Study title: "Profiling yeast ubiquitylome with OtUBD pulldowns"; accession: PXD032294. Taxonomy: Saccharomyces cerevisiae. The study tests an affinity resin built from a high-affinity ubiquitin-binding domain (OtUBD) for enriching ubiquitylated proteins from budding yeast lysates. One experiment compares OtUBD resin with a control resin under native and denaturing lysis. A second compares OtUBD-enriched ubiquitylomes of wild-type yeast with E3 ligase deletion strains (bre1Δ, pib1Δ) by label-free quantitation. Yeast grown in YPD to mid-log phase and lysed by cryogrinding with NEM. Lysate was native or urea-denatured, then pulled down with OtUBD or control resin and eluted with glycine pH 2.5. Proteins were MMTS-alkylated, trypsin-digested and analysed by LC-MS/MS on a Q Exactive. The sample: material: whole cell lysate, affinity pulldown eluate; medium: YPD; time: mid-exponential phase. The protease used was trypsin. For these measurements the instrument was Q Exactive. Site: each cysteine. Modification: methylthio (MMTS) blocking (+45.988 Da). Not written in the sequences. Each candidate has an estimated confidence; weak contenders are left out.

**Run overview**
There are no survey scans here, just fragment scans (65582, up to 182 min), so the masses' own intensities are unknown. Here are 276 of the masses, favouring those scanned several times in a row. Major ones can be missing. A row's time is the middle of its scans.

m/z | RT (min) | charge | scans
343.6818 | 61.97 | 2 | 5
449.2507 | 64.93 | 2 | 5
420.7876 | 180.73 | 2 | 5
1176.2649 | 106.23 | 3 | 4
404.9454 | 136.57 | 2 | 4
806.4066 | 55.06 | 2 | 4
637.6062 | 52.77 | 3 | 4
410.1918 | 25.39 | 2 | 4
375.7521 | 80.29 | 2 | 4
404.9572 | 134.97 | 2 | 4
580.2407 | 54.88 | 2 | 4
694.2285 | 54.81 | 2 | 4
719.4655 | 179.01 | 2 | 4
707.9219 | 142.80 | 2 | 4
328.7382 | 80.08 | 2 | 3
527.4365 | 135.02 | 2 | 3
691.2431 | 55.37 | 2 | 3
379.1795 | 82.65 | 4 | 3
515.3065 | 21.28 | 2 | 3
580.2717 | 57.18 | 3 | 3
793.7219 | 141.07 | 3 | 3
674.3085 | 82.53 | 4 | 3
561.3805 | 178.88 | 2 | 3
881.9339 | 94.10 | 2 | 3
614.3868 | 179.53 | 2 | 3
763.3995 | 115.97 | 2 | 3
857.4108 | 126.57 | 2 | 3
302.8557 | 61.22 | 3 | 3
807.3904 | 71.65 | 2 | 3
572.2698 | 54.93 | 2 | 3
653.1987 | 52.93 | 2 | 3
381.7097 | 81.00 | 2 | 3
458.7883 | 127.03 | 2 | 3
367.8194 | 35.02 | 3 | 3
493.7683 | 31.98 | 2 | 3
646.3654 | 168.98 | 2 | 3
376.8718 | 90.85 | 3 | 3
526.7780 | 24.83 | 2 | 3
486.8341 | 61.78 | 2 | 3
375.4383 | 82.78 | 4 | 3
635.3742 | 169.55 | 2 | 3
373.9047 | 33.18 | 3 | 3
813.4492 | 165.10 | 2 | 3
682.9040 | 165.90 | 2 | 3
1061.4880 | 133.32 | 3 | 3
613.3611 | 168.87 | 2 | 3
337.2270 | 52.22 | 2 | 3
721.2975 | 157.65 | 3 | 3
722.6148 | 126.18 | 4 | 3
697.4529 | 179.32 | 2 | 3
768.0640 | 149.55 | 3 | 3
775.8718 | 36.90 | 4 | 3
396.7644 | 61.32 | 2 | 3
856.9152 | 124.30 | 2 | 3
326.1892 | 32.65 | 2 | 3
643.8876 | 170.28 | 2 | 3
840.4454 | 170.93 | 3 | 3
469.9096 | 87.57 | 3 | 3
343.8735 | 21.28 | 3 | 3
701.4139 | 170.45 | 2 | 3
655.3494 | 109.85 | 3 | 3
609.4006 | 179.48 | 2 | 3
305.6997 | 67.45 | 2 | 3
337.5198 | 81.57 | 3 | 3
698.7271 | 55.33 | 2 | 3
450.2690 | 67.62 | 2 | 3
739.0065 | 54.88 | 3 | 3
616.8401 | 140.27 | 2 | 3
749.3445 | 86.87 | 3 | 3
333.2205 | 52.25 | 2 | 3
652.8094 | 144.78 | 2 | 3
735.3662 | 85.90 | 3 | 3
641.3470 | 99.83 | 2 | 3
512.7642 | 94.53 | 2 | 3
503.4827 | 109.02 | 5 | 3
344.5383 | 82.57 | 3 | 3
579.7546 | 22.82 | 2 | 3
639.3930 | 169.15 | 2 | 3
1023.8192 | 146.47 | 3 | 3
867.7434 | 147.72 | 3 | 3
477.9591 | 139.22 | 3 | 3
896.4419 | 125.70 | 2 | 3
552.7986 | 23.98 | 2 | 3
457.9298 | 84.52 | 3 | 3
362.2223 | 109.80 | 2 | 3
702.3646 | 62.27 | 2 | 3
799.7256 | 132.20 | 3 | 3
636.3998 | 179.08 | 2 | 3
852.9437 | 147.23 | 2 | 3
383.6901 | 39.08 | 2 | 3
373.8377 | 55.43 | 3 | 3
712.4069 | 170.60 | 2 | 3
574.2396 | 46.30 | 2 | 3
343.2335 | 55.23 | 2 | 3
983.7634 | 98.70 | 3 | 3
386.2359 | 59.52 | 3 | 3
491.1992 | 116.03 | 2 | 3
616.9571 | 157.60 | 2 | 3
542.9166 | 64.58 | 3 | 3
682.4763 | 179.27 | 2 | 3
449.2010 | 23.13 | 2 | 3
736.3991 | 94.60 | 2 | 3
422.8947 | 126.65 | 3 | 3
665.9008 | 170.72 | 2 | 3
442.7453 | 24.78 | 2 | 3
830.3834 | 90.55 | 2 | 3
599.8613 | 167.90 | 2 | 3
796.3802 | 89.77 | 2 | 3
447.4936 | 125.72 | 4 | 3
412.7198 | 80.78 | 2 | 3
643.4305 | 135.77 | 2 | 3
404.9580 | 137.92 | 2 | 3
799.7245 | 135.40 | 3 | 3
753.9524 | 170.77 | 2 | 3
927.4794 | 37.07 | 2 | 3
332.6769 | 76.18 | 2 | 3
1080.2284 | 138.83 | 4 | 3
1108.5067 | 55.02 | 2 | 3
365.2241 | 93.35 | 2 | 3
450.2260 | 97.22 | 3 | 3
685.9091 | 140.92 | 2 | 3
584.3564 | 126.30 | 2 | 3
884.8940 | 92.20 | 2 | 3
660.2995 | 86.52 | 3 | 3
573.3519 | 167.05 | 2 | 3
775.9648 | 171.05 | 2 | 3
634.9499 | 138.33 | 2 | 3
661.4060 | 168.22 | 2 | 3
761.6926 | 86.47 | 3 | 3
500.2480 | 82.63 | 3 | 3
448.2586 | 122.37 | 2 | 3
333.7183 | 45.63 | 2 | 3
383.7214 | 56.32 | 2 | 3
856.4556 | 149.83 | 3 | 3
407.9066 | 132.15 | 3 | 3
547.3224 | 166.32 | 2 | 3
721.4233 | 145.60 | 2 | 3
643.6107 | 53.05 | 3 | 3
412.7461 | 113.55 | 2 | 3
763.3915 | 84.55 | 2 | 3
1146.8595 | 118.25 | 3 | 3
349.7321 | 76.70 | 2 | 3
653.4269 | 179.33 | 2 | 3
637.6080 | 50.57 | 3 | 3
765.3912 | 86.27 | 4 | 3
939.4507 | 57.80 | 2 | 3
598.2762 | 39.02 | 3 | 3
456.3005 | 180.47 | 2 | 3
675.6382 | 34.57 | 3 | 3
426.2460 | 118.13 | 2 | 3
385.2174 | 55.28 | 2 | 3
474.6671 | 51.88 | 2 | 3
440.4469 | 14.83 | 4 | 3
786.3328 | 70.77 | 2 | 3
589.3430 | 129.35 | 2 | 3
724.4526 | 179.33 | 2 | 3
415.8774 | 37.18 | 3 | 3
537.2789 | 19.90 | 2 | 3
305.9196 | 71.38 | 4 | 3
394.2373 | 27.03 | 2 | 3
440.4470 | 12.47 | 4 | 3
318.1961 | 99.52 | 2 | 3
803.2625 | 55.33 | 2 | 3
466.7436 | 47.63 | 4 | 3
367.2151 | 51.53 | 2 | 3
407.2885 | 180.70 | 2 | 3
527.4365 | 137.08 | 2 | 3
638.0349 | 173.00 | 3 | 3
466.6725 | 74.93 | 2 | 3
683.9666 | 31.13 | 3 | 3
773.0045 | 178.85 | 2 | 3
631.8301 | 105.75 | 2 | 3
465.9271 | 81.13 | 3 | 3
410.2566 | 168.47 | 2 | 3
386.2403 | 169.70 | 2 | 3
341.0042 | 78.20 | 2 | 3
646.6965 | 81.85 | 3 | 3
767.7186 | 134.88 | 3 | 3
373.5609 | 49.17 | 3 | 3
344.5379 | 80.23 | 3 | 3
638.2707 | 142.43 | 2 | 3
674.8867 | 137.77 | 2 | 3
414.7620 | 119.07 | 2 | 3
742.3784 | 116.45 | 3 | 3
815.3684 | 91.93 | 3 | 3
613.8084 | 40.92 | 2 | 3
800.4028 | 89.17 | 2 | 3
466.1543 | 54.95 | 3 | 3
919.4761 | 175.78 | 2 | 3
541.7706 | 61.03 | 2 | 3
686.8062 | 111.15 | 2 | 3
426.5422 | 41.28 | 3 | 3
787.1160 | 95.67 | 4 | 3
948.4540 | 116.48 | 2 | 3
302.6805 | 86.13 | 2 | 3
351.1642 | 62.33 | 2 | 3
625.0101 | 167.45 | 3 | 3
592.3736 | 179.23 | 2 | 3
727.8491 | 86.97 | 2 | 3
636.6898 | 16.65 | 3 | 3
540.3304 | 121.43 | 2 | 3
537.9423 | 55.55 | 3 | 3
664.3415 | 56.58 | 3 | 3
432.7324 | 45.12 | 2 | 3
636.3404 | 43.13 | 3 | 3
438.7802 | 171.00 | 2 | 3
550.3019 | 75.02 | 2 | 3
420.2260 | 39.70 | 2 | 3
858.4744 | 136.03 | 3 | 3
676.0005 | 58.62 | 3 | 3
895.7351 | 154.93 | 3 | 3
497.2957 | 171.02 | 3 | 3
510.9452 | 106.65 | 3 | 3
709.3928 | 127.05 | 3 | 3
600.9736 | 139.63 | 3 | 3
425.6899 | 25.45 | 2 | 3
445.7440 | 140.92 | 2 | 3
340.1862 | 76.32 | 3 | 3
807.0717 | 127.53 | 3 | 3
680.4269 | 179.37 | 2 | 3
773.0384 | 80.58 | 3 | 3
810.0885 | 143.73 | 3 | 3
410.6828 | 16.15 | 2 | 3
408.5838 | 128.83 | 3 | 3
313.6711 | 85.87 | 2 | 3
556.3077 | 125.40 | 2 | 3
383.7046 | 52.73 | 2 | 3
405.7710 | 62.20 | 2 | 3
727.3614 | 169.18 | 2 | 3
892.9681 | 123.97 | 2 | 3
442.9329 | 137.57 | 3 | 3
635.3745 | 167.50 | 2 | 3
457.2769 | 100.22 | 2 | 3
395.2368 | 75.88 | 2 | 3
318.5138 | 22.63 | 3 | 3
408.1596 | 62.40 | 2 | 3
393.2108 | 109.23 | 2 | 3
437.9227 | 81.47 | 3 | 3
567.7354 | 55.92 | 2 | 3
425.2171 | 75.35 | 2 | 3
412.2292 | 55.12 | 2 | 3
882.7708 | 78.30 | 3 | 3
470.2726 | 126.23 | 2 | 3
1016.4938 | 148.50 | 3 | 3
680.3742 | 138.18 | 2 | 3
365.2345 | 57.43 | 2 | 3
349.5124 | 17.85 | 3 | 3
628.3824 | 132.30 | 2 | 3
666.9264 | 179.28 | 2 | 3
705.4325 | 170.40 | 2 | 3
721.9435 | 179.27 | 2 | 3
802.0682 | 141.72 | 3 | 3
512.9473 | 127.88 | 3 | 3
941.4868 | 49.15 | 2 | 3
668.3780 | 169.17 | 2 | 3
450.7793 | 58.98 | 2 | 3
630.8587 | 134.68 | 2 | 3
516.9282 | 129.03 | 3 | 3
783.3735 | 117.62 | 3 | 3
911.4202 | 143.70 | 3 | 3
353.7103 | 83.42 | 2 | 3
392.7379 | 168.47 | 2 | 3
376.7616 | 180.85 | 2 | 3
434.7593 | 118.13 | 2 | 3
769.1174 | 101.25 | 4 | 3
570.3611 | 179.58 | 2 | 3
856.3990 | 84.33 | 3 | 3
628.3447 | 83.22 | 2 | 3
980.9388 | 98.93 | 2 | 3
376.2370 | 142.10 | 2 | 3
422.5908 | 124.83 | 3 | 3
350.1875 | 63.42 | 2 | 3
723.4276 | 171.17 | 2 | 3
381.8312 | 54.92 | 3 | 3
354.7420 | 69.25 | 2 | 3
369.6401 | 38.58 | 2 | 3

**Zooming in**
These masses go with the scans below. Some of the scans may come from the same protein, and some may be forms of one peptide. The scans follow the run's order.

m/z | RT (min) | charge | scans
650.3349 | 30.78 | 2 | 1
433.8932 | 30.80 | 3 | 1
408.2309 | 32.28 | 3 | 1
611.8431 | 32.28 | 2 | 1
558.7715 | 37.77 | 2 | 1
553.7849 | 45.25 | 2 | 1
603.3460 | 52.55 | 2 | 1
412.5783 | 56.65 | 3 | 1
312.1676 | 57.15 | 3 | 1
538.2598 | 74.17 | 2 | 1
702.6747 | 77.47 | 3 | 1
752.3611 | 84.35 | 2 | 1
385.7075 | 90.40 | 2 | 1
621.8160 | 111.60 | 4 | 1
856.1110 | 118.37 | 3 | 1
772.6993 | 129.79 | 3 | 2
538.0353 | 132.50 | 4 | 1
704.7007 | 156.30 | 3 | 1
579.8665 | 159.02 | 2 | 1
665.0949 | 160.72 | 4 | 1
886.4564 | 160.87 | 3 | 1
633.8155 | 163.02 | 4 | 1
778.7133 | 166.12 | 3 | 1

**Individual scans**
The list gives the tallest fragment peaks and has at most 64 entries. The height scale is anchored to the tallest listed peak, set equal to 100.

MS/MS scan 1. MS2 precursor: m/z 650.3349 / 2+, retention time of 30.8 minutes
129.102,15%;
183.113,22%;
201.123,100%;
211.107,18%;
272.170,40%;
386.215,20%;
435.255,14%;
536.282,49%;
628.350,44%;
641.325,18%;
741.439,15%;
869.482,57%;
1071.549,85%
Fragment ions: 272.170: y2 +PR, 386.215: y3 +N, 628.350: y5 +NK, 741.439: y6 +I, 869.482: y8 +GA, 435.255: y8 2+, 1071.549: y10 +SD, 536.282: y10 2+, 211.107: b2-H2O, 201.123: a2, 641.325: parent-H2O 2+
Candidate sequences:
#1 EVSDGAINKNPR (0.99)

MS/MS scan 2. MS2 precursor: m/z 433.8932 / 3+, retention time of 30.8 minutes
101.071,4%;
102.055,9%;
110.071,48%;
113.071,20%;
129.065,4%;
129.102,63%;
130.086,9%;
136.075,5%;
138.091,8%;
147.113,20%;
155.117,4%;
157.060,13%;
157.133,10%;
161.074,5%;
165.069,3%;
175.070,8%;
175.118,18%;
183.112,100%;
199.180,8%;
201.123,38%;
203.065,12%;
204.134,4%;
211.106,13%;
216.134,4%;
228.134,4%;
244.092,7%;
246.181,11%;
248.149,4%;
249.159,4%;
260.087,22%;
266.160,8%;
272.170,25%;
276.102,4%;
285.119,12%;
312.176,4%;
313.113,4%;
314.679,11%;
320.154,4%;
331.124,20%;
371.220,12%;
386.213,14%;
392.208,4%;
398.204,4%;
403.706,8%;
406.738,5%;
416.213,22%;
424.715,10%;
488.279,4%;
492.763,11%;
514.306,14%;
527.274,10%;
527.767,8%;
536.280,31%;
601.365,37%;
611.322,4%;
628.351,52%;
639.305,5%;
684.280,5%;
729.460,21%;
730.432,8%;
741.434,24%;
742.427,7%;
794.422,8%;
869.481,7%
The same neutral mass as scan 1, in a different charge state and at about the same time. Shared peaks include that scan's y2, y3, y5, y6 and y10 2+.
Fragment ions: 175.118: y1 +R, 272.170: y2 +P, 386.213: y3 +N, 514.306: y4 +K, 628.351: y5 +N, 314.679: y5 2+, 741.434: y6 +I, 371.220: y6 2+, 406.738: y7 2+ +A, 492.763: y9 2+ +DG, 536.280: y10 2+ +S, 611.322: y5-NH3, 527.274: y10-H2O 2+, 527.767: y10-NH3 2+, 211.106: b2-H2O, 102.055: a1, 201.123: a2, 244.092: int DGA, 260.087: int SDG, 331.124: int SDGA
Candidate sequences:
#1 EVSDGAINKNPR (0.99)

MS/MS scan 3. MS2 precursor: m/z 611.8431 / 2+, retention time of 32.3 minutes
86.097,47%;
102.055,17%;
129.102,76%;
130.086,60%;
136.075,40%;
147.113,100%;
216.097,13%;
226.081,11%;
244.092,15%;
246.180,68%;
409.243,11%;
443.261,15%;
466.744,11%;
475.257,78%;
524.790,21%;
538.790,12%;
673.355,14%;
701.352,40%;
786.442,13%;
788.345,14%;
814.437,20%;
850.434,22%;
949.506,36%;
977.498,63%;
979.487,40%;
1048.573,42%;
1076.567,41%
Fragment ions: 147.113: y1 +K, 246.180: y2 +V, 409.243: y3 +Y, 701.352: b6, 814.437: b7 +I, 977.498: b8 +Y, 1076.567: b9 +V, 538.790: b9 2+, 129.102: y1-H2O, 130.086: y1-NH3, 524.790: y9-H2O 2+, 673.355: a6, 786.442: a7, 949.506: a8, 1048.573: a9, 86.097: imm L/I, 102.055: imm E, 136.075: imm Y
Candidate sequences:
#1 RGTKEEIYVK (0.90)

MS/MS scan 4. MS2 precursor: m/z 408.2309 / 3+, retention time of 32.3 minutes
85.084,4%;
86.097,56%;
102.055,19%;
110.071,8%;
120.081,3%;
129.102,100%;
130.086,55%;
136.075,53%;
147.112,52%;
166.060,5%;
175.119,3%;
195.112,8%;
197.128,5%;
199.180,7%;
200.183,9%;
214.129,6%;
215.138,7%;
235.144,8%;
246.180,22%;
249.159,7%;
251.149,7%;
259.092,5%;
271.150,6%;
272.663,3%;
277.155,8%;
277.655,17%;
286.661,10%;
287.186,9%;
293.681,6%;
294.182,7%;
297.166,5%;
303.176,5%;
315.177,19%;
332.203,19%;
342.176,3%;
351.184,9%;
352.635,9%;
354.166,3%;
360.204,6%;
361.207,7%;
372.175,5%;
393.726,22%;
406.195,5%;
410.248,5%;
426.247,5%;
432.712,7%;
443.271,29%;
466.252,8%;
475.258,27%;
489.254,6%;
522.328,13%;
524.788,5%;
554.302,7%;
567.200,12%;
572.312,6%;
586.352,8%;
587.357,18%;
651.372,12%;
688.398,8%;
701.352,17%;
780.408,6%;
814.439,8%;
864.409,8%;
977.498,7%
The same neutral mass as scan 3, in a different charge state and at about the same time. Shared peaks include that scan's b6, b7, b8, y1 and y2.
Fragment ions: 147.112: y1 +K, 246.180: y2 +V, 522.328: y4 +IY, 651.372: y5 +E, 780.408: y6 +E, 214.129: b2 +RG, 315.177: b3 +T, 443.271: b4 +K, 572.312: b5 +E, 286.661: b5 2+, 701.352: b6 +E, 351.184: b6 2+, 814.439: b7 +I, 977.498: b8 +Y, 489.254: b8 2+, 129.102: y1-H2O, 130.086: y1-NH3, 524.788: y9-H2O 2+, 297.166: b3-H2O, 426.247: b4-NH3, 554.302: b5-H2O, 277.655: b5-H2O 2+, 342.176: b6-H2O 2+, 287.186: a3, 249.159: int IY-CO, 259.092: int EE, 277.155: int IY, 354.166: int EEI-H2O, 372.175: int EEI, 406.195: int EIY, 86.097: imm L/I, 102.055: imm E, 136.075: imm Y
Candidate sequences:
#1 RGTKEEIYVK (0.99)

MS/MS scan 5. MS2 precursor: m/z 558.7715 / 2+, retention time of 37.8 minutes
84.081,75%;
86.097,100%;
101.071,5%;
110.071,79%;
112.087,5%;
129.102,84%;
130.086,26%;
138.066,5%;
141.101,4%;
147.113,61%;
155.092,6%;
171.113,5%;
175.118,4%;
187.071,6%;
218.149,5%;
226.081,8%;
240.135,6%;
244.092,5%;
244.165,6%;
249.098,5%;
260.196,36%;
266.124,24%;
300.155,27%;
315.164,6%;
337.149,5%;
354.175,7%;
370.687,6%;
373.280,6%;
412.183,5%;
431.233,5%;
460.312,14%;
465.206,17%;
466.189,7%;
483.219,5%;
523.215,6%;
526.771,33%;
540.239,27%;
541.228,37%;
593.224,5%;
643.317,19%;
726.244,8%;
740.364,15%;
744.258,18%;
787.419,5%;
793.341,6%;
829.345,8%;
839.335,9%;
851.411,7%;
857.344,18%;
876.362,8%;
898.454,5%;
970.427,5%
Fragment ions: 147.113: y1 +K, 260.196: y2 +L, 373.280: y3 +I, 460.312: y4 +S, 851.411: y7 +EM(ox)D, 266.124: b2 +HQ, 744.258: b6, 857.344: b7 +I, 970.427: b8 +L, 129.102: y1-H2O, 130.086: y1-NH3, 787.419: y7-CH4SO, 249.098: b2-NH3, 726.244: b6-H2O, 793.341: b7-CH4SO, 839.335: b7-H2O, 829.345: a7, 526.771: parent-CH4SO 2+, 84.081: imm K-NH3, 86.097: imm L/I, 101.071: imm Q, 110.071: imm H
Candidate sequences:
#1 HQEM(ox)DSILK (0.99)

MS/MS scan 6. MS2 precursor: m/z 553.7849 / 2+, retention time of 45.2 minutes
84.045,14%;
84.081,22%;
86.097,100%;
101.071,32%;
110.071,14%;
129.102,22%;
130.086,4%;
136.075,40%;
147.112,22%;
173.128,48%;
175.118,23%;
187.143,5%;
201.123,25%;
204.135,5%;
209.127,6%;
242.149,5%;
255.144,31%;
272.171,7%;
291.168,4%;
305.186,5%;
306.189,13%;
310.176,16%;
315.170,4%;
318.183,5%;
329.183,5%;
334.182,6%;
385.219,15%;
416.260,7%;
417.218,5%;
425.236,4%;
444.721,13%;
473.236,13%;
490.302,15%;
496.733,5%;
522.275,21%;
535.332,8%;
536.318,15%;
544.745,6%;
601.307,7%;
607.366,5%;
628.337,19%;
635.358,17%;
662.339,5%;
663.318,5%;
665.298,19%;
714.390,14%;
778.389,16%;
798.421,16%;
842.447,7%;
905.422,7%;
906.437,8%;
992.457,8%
Fragment ions: 175.118: y1 +R, 417.218: y3 +NQ, 665.298: y5 +TM(ox), 778.389: y6 +I, 906.437: y7 +Q, 201.123: b2 +SL, 329.183: b3 +Q, 601.307: y5-CH4SO, 714.390: y6-CH4SO, 842.447: y7-CH4SO, 444.721: y7-H2O 2+, 425.236: b4-NH3, 173.128: a2, 84.045: imm Q-NH3, 86.097: imm L/I, 101.071: imm Q
Candidate sequences:
#1 SLQITM(ox)NQR (0.99)
Likely interfering peptide: RLDHIYYK, charge 2, m/z 554.30; its peaks: 147.112: y1, 310.176: y2, 385.219: b3, 473.236: y3, 522.275: b4, 635.358: b5, 798.421: b6

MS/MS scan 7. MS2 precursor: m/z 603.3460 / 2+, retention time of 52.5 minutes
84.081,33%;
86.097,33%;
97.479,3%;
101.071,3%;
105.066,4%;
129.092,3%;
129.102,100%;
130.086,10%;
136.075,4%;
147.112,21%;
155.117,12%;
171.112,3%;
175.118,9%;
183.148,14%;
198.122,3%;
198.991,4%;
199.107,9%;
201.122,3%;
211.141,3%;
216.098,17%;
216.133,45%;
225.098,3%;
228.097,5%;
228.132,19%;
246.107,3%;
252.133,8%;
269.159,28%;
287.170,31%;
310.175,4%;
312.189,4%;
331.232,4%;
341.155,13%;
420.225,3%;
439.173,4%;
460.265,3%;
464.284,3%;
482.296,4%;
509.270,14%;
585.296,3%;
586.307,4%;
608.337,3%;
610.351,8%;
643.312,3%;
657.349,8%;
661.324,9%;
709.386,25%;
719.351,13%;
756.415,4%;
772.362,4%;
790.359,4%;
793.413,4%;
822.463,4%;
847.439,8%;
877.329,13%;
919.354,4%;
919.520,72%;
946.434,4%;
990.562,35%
Fragment ions: 147.112: y1 +K, 310.175: y2 +Y, 509.270: y4 +AQ, 608.337: y5 +V, 709.386: y6 +T, 822.463: y7 +I, 919.520: y8 +P, 460.265: y8 2+, 990.562: y9 +A, 216.133: b2 +SK, 287.170: b3 +A, 129.102: y1-H2O, 130.086: y1-NH3, 420.225: y3-H2O, 198.122: b2-H2O, 199.107: b2-NH3, 269.159: b3-H2O, 171.112: int VA, 183.148: int PI-CO, 201.122: int TV, 211.141: int PI, 312.189: int PIT, 482.296: int PITVA, 610.351: int PITVAQ, 84.081: imm K-NH3, 86.097: imm L/I, 101.071: imm Q, 136.075: imm Y
Candidate sequences:
#1 SKAPITVAQYK (0.99)

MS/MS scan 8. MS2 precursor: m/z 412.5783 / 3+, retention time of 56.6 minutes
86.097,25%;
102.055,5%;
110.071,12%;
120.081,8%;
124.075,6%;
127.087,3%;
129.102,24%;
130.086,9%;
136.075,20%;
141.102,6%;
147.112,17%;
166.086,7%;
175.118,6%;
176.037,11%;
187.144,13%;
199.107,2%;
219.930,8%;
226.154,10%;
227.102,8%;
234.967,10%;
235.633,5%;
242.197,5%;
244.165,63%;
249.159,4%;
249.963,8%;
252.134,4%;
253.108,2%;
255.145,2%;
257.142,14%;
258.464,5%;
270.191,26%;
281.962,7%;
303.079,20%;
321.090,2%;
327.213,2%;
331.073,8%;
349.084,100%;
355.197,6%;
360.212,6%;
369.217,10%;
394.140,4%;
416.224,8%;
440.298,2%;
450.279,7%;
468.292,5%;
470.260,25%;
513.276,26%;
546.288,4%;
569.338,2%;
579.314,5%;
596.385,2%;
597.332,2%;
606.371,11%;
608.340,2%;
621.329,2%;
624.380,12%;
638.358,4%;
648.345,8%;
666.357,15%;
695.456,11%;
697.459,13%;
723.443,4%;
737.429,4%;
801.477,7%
Fragment ions: 175.118: y1 +R, 416.224: y4 +GSP, 513.276: y5 +P, 257.142: y5 2+, 327.213: b3 +VAR, 624.380: b6 +PLS, 723.443: b7 +V, 255.145: y2-NH3, 606.371: b6-H2O, 596.385: a6, 695.456: a7, 86.097: imm L/I
Candidate sequences:
#1 VARPLSVPGSPR (0.90)

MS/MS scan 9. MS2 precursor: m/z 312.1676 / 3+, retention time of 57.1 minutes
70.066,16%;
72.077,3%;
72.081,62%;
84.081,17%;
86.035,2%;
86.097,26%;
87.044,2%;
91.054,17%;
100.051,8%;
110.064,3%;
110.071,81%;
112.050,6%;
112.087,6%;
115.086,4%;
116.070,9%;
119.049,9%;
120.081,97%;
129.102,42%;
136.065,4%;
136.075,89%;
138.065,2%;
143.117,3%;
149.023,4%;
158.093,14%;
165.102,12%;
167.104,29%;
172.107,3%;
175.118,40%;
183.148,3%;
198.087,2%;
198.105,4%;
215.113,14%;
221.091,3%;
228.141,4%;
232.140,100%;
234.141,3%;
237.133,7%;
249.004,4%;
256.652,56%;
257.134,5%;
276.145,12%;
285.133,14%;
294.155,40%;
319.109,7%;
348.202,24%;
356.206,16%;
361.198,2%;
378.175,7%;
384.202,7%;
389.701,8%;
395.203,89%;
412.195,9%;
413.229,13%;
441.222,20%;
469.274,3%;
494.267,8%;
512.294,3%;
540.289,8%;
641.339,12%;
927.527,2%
Fragment ions: 175.118: y1 +R, 232.140: y2 +G, 395.203: y3 +Y, 198.105: y3 2+, 494.267: y4 +V, 641.339: y5 +F, 389.701: y6 2+ +H, 294.155: b3 +GVH, 441.222: b4 +F, 540.289: b5 +V, 158.093: y1-NH3, 215.113: y2-NH3, 378.175: y3-NH3, 276.145: b3-H2O, 129.102: a2, 413.229: a4, 512.294: a5, 221.091: int YG, 237.133: int VH, 285.133: int HF, 384.202: int VHF, 72.081: imm V, 110.071: imm H, 112.087: imm R-NH3, 120.081: imm F, 136.075: imm Y
Candidate sequences:
#1 GVHFVYGR (0.99)

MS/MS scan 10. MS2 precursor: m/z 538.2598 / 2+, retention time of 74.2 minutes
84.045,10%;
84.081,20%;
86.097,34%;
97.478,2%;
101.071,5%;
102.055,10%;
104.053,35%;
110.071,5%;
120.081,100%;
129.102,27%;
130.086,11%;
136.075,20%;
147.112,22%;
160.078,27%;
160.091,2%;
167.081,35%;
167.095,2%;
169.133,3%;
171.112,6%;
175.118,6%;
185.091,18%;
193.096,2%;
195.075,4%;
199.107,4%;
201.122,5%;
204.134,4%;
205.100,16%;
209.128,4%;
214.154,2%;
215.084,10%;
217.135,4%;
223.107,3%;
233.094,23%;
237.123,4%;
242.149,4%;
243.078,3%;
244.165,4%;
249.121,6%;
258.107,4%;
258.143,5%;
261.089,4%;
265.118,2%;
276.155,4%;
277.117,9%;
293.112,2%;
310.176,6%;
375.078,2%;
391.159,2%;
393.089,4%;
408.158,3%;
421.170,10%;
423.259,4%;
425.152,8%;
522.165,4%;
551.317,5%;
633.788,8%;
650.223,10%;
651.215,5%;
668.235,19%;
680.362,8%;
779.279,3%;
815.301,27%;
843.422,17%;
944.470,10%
Fragment ions: 147.112: y1 +K, 310.176: y2 +Y, 423.259: y3 +L, 551.317: y4 +Q, 680.362: y5 +E, 843.422: y6 +Y, 944.470: y7 +T, 233.094: b2 +MT, 129.102: y1-H2O, 130.086: y1-NH3, 215.084: b2-H2O, 205.100: a2, 421.170: int YEQ, 84.045: imm E-H2O, 84.081: imm K-NH3, 86.097: imm L/I, 101.071: imm Q, 102.055: imm E, 104.053: imm M, 136.075: imm Y
Candidate sequences:
#1 MTYEQLYK (0.99)
Likely interfering peptide: EMFENCEK, charge 2, m/z 538.20; its peaks: 261.089: b2, 276.155: y2, 408.158: b3, 425.152: y3, 668.235: y5, 815.301: y6

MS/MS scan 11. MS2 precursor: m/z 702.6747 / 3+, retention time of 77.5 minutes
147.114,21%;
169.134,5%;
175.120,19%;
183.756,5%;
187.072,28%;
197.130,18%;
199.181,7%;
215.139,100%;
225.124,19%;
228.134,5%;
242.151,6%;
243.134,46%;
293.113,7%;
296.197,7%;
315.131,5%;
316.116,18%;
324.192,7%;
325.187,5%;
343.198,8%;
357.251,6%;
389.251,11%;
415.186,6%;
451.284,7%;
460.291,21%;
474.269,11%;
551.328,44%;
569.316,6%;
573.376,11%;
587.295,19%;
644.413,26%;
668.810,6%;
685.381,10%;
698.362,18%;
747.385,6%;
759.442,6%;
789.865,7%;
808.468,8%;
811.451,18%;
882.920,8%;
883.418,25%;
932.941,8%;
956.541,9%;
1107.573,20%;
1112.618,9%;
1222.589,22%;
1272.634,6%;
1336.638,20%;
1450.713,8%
Fragment ions: 147.114: y1 +K, 389.251: y4 +GGK, 460.291: y5 +A, 573.376: y6 +L, 644.413: y7 +A, 759.442: y8 +D, 1107.573: y11 +SNM(ox), 1222.589: y12 +D, 1336.638: y13 +N, 668.810: y13 2+, 789.865: y15 2+ +EL, 882.920: y17 2+ +GE, 243.134: b2 +EL, 1272.634: y13-CH4SO, 225.124: b2-H2O, 324.192: b3-H2O, 215.139: a2, 187.072: int GE, 228.134: int LN, 242.151: int LAG, 316.116: int GEE, 415.186: int VGEE
Candidate sequences:
#1 ELVGEELNDSNM(ox)DALAGGKK (0.99)

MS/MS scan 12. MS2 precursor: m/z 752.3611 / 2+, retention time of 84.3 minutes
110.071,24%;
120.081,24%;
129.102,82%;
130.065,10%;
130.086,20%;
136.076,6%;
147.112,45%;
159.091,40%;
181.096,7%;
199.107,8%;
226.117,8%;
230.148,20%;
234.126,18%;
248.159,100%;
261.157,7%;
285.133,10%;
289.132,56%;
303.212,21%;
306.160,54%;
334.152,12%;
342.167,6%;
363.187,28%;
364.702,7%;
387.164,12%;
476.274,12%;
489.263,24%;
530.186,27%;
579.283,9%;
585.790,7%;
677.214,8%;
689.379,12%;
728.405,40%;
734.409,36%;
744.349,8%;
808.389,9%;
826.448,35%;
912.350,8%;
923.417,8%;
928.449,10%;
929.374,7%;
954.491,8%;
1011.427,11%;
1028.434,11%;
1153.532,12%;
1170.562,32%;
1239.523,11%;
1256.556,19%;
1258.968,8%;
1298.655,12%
Fragment ions: 147.112: y1 +K, 248.159: y2 +T, 363.187: y3 +D, 476.274: y4 +L, 689.379: y6 +NV, 826.448: y7 +H, 954.491: y8 +Q, 1170.562: y10 +SE, 585.790: y10 2+, 334.152: b2 +WF, 929.374: b7, 1256.556: b10 +VLD, 129.102: y1-H2O, 130.086: y1-NH3, 230.148: y2-H2O, 1153.532: y10-NH3, 912.350: b7-NH3, 1011.427: b8-NH3, 1239.523: b10-NH3, 306.160: a2, 110.071: imm H, 120.081: imm F, 159.091: imm W
Candidate sequences:
#1 WFSEQHNVLDTK (0.90)

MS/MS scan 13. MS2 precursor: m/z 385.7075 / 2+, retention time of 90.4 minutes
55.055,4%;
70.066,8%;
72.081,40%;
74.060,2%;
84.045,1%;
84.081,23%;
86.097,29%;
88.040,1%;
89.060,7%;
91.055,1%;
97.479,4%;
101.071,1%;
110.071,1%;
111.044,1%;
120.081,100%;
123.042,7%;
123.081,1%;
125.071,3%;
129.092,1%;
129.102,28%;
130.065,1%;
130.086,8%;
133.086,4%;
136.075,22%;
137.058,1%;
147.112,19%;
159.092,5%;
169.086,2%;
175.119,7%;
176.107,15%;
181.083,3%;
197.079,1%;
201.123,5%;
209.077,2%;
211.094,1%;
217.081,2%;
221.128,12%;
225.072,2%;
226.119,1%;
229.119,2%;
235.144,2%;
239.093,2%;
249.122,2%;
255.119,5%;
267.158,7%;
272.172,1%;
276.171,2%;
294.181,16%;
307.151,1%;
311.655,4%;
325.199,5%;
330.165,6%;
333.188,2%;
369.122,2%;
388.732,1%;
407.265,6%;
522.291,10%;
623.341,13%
Fragment ions: none made
Candidate sequences: unidentified

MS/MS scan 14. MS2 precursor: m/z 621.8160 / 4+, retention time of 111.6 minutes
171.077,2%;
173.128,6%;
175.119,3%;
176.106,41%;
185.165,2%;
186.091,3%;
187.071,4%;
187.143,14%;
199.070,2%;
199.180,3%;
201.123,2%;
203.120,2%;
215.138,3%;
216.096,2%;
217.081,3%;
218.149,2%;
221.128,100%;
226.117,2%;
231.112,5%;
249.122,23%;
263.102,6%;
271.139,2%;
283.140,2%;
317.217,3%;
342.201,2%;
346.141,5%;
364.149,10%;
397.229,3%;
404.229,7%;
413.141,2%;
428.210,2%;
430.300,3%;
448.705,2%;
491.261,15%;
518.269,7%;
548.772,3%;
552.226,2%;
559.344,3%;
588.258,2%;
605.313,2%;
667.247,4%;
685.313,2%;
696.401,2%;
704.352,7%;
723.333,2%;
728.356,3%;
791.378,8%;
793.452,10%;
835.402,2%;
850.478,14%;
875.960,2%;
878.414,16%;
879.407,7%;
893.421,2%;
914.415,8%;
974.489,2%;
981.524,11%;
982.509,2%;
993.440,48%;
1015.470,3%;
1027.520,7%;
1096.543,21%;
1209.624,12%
Fragment ions: 317.217: y3 +GIK, 430.300: y4 +I, 559.344: y5 +E, 696.401: y6 +H, 793.452: y7 +P, 397.229: y7 2+, 850.478: y8 +G, 491.261: y9 2+ +M, 1096.543: y10 +D, 548.772: y10 2+, 1209.624: y11 +I, 605.313: y11 2+, 249.122: b2 +FT, 364.149: b3 +D, 231.112: b2-H2O, 346.141: b3-H2O, 221.128: a2, 187.071: int DA, 199.070: int TD-H2O, 217.081: int TD, 342.201: int IID, 428.210: int PTTQ
Candidate sequences:
#1 FTDAGDKPTTQIIDMGPHEIGIK (0.99)
Likely interfering peptide: TFDSSWNWAK, charge 2, m/z 621.28; its peaks: 218.149: y2, 404.229: y3, 518.269: y4, 704.352: y5, 791.378: y6, 878.414: y7, 993.440: y8

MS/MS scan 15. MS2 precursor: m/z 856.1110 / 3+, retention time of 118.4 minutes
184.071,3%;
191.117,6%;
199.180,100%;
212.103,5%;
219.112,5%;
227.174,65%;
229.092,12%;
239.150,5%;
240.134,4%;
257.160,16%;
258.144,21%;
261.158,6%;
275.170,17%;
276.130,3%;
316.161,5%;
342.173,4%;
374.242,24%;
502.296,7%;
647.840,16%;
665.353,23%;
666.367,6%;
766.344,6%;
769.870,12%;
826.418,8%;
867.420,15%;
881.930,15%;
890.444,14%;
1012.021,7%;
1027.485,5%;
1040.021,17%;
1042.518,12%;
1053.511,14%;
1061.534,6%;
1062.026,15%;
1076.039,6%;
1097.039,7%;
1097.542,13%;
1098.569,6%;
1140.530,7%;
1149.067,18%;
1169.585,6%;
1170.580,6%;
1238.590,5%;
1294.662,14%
Fragment ions: none made
Candidate sequences: unidentified

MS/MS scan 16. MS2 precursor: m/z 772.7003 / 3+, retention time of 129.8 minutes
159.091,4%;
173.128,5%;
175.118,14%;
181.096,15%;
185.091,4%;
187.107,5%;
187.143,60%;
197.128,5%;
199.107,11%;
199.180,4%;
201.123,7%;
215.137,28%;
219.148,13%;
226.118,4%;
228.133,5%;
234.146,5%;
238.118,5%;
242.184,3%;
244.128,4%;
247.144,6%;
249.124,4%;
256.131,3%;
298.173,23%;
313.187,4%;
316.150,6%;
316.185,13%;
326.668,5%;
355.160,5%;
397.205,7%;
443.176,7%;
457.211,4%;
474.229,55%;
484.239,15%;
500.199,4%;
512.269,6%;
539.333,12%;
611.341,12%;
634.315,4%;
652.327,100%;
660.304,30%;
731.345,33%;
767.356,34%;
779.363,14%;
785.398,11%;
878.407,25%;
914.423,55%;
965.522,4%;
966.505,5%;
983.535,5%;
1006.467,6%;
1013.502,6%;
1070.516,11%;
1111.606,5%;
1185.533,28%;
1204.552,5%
Fragment ions: none made
Candidate sequences: no confident match

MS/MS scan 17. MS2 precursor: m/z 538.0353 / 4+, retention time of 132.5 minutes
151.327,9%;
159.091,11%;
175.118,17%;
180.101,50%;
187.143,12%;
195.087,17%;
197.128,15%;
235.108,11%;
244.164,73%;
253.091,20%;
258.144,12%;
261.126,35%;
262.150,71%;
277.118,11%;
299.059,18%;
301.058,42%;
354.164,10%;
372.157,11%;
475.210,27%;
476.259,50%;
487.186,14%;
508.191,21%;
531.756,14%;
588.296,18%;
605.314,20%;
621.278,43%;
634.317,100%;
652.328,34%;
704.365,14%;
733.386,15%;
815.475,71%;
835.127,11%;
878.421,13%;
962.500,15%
Fragment ions: 244.164: y2 +PK, 634.317: y6, 733.386: y7 +V, 195.087: b2 +HG, 475.210: b9 2+, 531.756: b10 2+ +I, 588.296: b11 2+ +L, 652.328: b12 2+ +Q, 354.164: b7-H2O 2+
Candidate sequences:
#1 HGPSFAQSHILQIVGFGEPK (0.90)

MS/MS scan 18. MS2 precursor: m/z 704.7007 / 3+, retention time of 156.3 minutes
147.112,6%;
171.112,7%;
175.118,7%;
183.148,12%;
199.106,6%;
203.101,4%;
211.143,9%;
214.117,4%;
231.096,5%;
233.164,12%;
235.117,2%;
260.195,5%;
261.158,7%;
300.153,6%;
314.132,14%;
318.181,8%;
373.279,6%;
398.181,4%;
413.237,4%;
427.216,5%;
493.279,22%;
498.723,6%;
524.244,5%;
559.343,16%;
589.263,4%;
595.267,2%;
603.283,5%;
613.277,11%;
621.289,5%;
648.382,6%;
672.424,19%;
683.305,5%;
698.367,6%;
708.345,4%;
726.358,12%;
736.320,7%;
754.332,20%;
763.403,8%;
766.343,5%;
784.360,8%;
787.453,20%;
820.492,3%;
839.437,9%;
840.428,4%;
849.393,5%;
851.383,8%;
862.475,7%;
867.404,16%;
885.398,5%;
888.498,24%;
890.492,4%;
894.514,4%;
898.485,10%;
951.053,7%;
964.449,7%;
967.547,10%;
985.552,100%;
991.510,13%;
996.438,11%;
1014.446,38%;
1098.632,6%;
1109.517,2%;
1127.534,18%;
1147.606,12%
Fragment ions: 147.112: y1 +K, 260.195: y2 +L, 373.279: y3 +L, 559.343: y5 +GE, 672.424: y6 +L, 787.453: y7 +D, 888.498: y8 +T, 985.552: y9 +P, 493.279: y9 2+, 1098.632: y10 +L, 398.181: b3 +YPH, 683.305: b6 +N(deam)GL, 784.360: b7 +T, 885.398: b8 +T, 1014.446: b9 +E, 1127.534: b10 +L, 967.547: y9-H2O, 766.343: b7-H2O, 867.404: b8-H2O, 996.438: b9-H2O, 498.723: b9-H2O 2+, 1109.517: b10-H2O, 171.112: int GL, 183.148: int LP-CO, 199.106: int PT, 203.101: int TT, 211.143: int LP, 231.096: int TE, 235.117: int PH, 300.153: int LGE, 314.132: int PTD, 413.237: int LGEL, 427.216: int LPTD, 613.277: int PTDLGE
Candidate sequences:
#1 YPHN(deam)GLTTELPTDLGELLK (0.95)

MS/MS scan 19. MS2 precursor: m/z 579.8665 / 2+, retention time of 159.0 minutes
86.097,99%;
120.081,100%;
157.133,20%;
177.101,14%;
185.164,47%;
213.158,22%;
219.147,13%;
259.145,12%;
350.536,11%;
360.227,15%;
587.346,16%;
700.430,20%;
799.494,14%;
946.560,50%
Fragment ions: 587.346: y5, 700.430: y6 +I, 799.494: y7 +V, 946.560: y8 +F, 213.158: b2 +LV, 360.227: b3 +F, 185.164: a2, 86.097: imm L/I, 120.081: imm F
Candidate sequences:
#1 LVFVIIDALR (0.90)

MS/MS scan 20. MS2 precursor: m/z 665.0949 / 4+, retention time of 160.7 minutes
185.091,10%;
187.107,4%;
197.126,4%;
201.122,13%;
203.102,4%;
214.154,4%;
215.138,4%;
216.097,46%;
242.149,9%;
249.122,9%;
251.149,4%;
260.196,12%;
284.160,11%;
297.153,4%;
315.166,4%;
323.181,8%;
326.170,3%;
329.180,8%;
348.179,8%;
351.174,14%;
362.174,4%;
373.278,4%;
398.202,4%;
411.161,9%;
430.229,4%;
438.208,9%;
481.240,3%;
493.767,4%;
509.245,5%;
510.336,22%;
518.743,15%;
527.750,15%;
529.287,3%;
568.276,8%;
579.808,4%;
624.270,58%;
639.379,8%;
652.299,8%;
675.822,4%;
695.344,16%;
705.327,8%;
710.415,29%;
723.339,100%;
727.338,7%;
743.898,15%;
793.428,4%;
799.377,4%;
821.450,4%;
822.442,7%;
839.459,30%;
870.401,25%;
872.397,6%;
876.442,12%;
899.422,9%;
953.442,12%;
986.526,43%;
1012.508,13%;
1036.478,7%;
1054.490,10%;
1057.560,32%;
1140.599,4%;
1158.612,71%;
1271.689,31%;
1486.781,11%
Fragment ions: 260.196: y2 +LK, 373.278: y3 +L, 510.336: y4 +H, 639.379: y5 +E, 710.415: y6 +A, 839.459: y7 +E, 986.526: y8 +F, 493.767: y8 2+, 1057.560: y9 +A, 529.287: y9 2+, 1158.612: y10 +T, 579.808: y10 2+, 1271.689: y11 +I, 1486.781: y13 +SQ, 743.898: y13 2+, 793.428: y14 2+ +V, 351.174: b4, 438.208: b5 +S, 509.245: b6 +A, 624.270: b7 +D, 723.339: b8 +V, 362.174: b8 2+, 870.401: b9 +F, 821.450: y7-H2O, 1140.599: y10-H2O, 705.327: b8-H2O, 953.442: b10-H2O, 1054.490: b11-H2O, 527.750: b11-H2O 2+, 323.181: a4, 695.344: a8, 185.091: int TT-H2O, 187.107: int VS, 197.126: int IT-H2O, 201.122: int TV, 203.102: int TT, 214.154: int QI-CO, 215.138: int IT, 216.097: int SQ, 242.149: int QI, 249.122: int FT, 251.149: int HL, 297.153: int VSQ-H2O, 315.166: int VSQ, 329.180: int SQI, 411.161: int HSAD, 430.229: int SQIT
Candidate sequences:
#1 AAAHSADVFTTVSQITAFEAEHLLK (0.99)

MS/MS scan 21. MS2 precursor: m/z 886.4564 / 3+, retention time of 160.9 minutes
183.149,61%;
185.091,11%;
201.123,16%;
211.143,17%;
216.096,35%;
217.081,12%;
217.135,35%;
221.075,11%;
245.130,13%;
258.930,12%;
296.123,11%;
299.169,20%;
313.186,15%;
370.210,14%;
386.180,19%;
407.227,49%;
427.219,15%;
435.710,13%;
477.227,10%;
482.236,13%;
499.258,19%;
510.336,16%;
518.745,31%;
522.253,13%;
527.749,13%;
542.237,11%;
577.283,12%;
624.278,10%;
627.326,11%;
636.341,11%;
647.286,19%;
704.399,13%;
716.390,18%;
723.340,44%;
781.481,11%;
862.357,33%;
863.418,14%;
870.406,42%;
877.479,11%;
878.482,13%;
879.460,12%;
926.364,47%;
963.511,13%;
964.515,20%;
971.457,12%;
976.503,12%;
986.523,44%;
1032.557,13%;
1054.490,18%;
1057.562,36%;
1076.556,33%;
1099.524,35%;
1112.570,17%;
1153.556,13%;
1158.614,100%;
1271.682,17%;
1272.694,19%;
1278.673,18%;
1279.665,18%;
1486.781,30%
The same neutral mass as scan 20, in a different charge state and at about the same time. Shared peaks include scan 20's b8, b9, y4, y8, y9, y10, y11 and y13.
Fragment ions: 510.336: y4, 986.523: y8, 1057.562: y9 +A, 1158.614: y10 +T, 1271.682: y11 +I, 636.341: y11 2+, 1486.781: y13 +SQ, 624.278: b7, 723.340: b8 +V, 870.406: b9 +F, 435.710: b9 2+, 971.457: b10 +T, 477.227: b10-H2O 2+, 1054.490: b11-H2O, 527.749: b11-H2O 2+, 1153.556: b12-H2O, 577.283: b12-H2O 2+, 1272.694: y11 isotope
Candidate sequences:
#1 AAAHSADVFTTVSQITAFEAEHLLK (0.90)

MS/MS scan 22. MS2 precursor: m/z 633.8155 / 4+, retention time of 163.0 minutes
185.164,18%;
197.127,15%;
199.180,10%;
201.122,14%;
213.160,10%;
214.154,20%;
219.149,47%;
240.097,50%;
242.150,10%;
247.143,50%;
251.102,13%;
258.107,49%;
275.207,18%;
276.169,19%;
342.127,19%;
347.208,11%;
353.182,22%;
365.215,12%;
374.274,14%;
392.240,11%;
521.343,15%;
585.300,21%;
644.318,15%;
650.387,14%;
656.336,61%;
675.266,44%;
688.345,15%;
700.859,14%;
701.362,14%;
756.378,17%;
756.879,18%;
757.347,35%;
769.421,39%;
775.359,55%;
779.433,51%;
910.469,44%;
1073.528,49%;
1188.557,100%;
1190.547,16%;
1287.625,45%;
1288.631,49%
Fragment ions: 275.207: y2 +KK, 374.274: y3 +V, 521.343: y4 +F, 650.387: y5 +E, 779.433: y6 +E, 910.469: y7 +M, 1073.528: y8 +Y, 1188.557: y9 +D, 1287.625: y10 +V, 644.318: y10 2+, 700.859: y11 2+ +L, 276.169: b2 +FK, 347.208: b3 +A, 775.359: b7, 756.378: y12-NH3 2+, 757.347: b7-H2O, 185.164: int LV-CO, 213.160: int LV, 214.154: int QL-CO, 219.149: int FV-CO, 240.097: int EQ-H2O, 242.150: int QL, 247.143: int FV, 258.107: int EQ, 342.127: int PDE, 701.362: y11 2+ isotope, 756.879: y12-NH3 2+ isotope, 1288.631: y10 isotope
Candidate sequences:
#1 FKAPDESVEQLVDYMEEFVKK as its M+1 isotope (0.99)

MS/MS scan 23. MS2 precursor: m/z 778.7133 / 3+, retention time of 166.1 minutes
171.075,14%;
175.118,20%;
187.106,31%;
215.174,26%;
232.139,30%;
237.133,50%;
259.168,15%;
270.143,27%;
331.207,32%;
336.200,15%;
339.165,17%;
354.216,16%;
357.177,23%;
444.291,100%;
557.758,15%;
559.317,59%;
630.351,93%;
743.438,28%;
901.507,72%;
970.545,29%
Fragment ions: none made
Candidate sequences: unidentified

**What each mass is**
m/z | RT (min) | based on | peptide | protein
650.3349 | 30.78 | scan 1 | EVSDGAINKNPR | SSH4
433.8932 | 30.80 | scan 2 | EVSDGAINKNPR | SSH4
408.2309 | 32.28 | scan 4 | RGTKEEIYVK | SPC2
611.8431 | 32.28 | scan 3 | RGTKEEIYVK | SPC2
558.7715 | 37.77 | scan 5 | HQEM(ox)DSILK | LAS21
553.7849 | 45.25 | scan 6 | SLQITM(ox)NQR | ATG19
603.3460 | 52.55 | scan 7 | SKAPITVAQYK | GSY2
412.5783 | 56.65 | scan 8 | VARPLSVPGSPR | GSY2
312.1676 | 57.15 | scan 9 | GVHFVYGR | GSY2
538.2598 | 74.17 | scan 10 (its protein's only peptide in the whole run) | MTYEQLYK | OST5 (rests on one peptide)
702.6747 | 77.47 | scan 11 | ELVGEELNDSNM(ox)DALAGGKK | GSY2
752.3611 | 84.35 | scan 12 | WFSEQHNVLDTK | SPC2
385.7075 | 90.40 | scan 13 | unassigned | -
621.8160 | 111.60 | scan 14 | FTDAGDKPTTQIIDMGPHEIGIK | ATG19
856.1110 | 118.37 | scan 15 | unassigned | -
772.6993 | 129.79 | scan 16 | unassigned | -
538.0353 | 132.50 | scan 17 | HGPSFAQSHILQIVGFGEPK | ESL2
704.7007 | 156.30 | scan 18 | YPHN(deam)GLTTELPTDLGELLK | GSY2
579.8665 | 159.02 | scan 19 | LVFVIIDALR | LAS21
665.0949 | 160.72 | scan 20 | AAAHSADVFTTVSQITAFEAEHLLK | GSY2
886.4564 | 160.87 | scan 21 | AAAHSADVFTTVSQITAFEAEHLLK | GSY2
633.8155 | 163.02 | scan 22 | FKAPDESVEQLVDYMEEFVKK as its M+1 isotope | GSY2
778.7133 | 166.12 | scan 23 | unassigned | -

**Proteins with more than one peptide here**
- Scans 3, 4 and 12: 2 peptides of Signal peptidase complex subunit 2 (SPC2, Q04969). These scans cover residues 104-113 and 164-175 of its 178 residues.
- Scans 5 and 19: 2 peptides of GPI ethanolamine phosphate transferase 2 (LAS21, P40367). These scans cover residues 54-63 and 229-237 of its 830 residues.
- Scans 6 and 14: 2 peptides of Autophagy-related protein 19 (ATG19, P35193). These scans cover residues 261-269 and 293-315 of its 415 residues.
- Scans 7, 8, 9, 11, 18, 20, 21 and 22: 7 peptides of Glycogen [starch] synthase isoform 2 (GSY2, P27472). These scans cover residues 30-40, 87-94, 236-260, 400-418, 558-578, 624-643 and 646-657 of its 705 residues.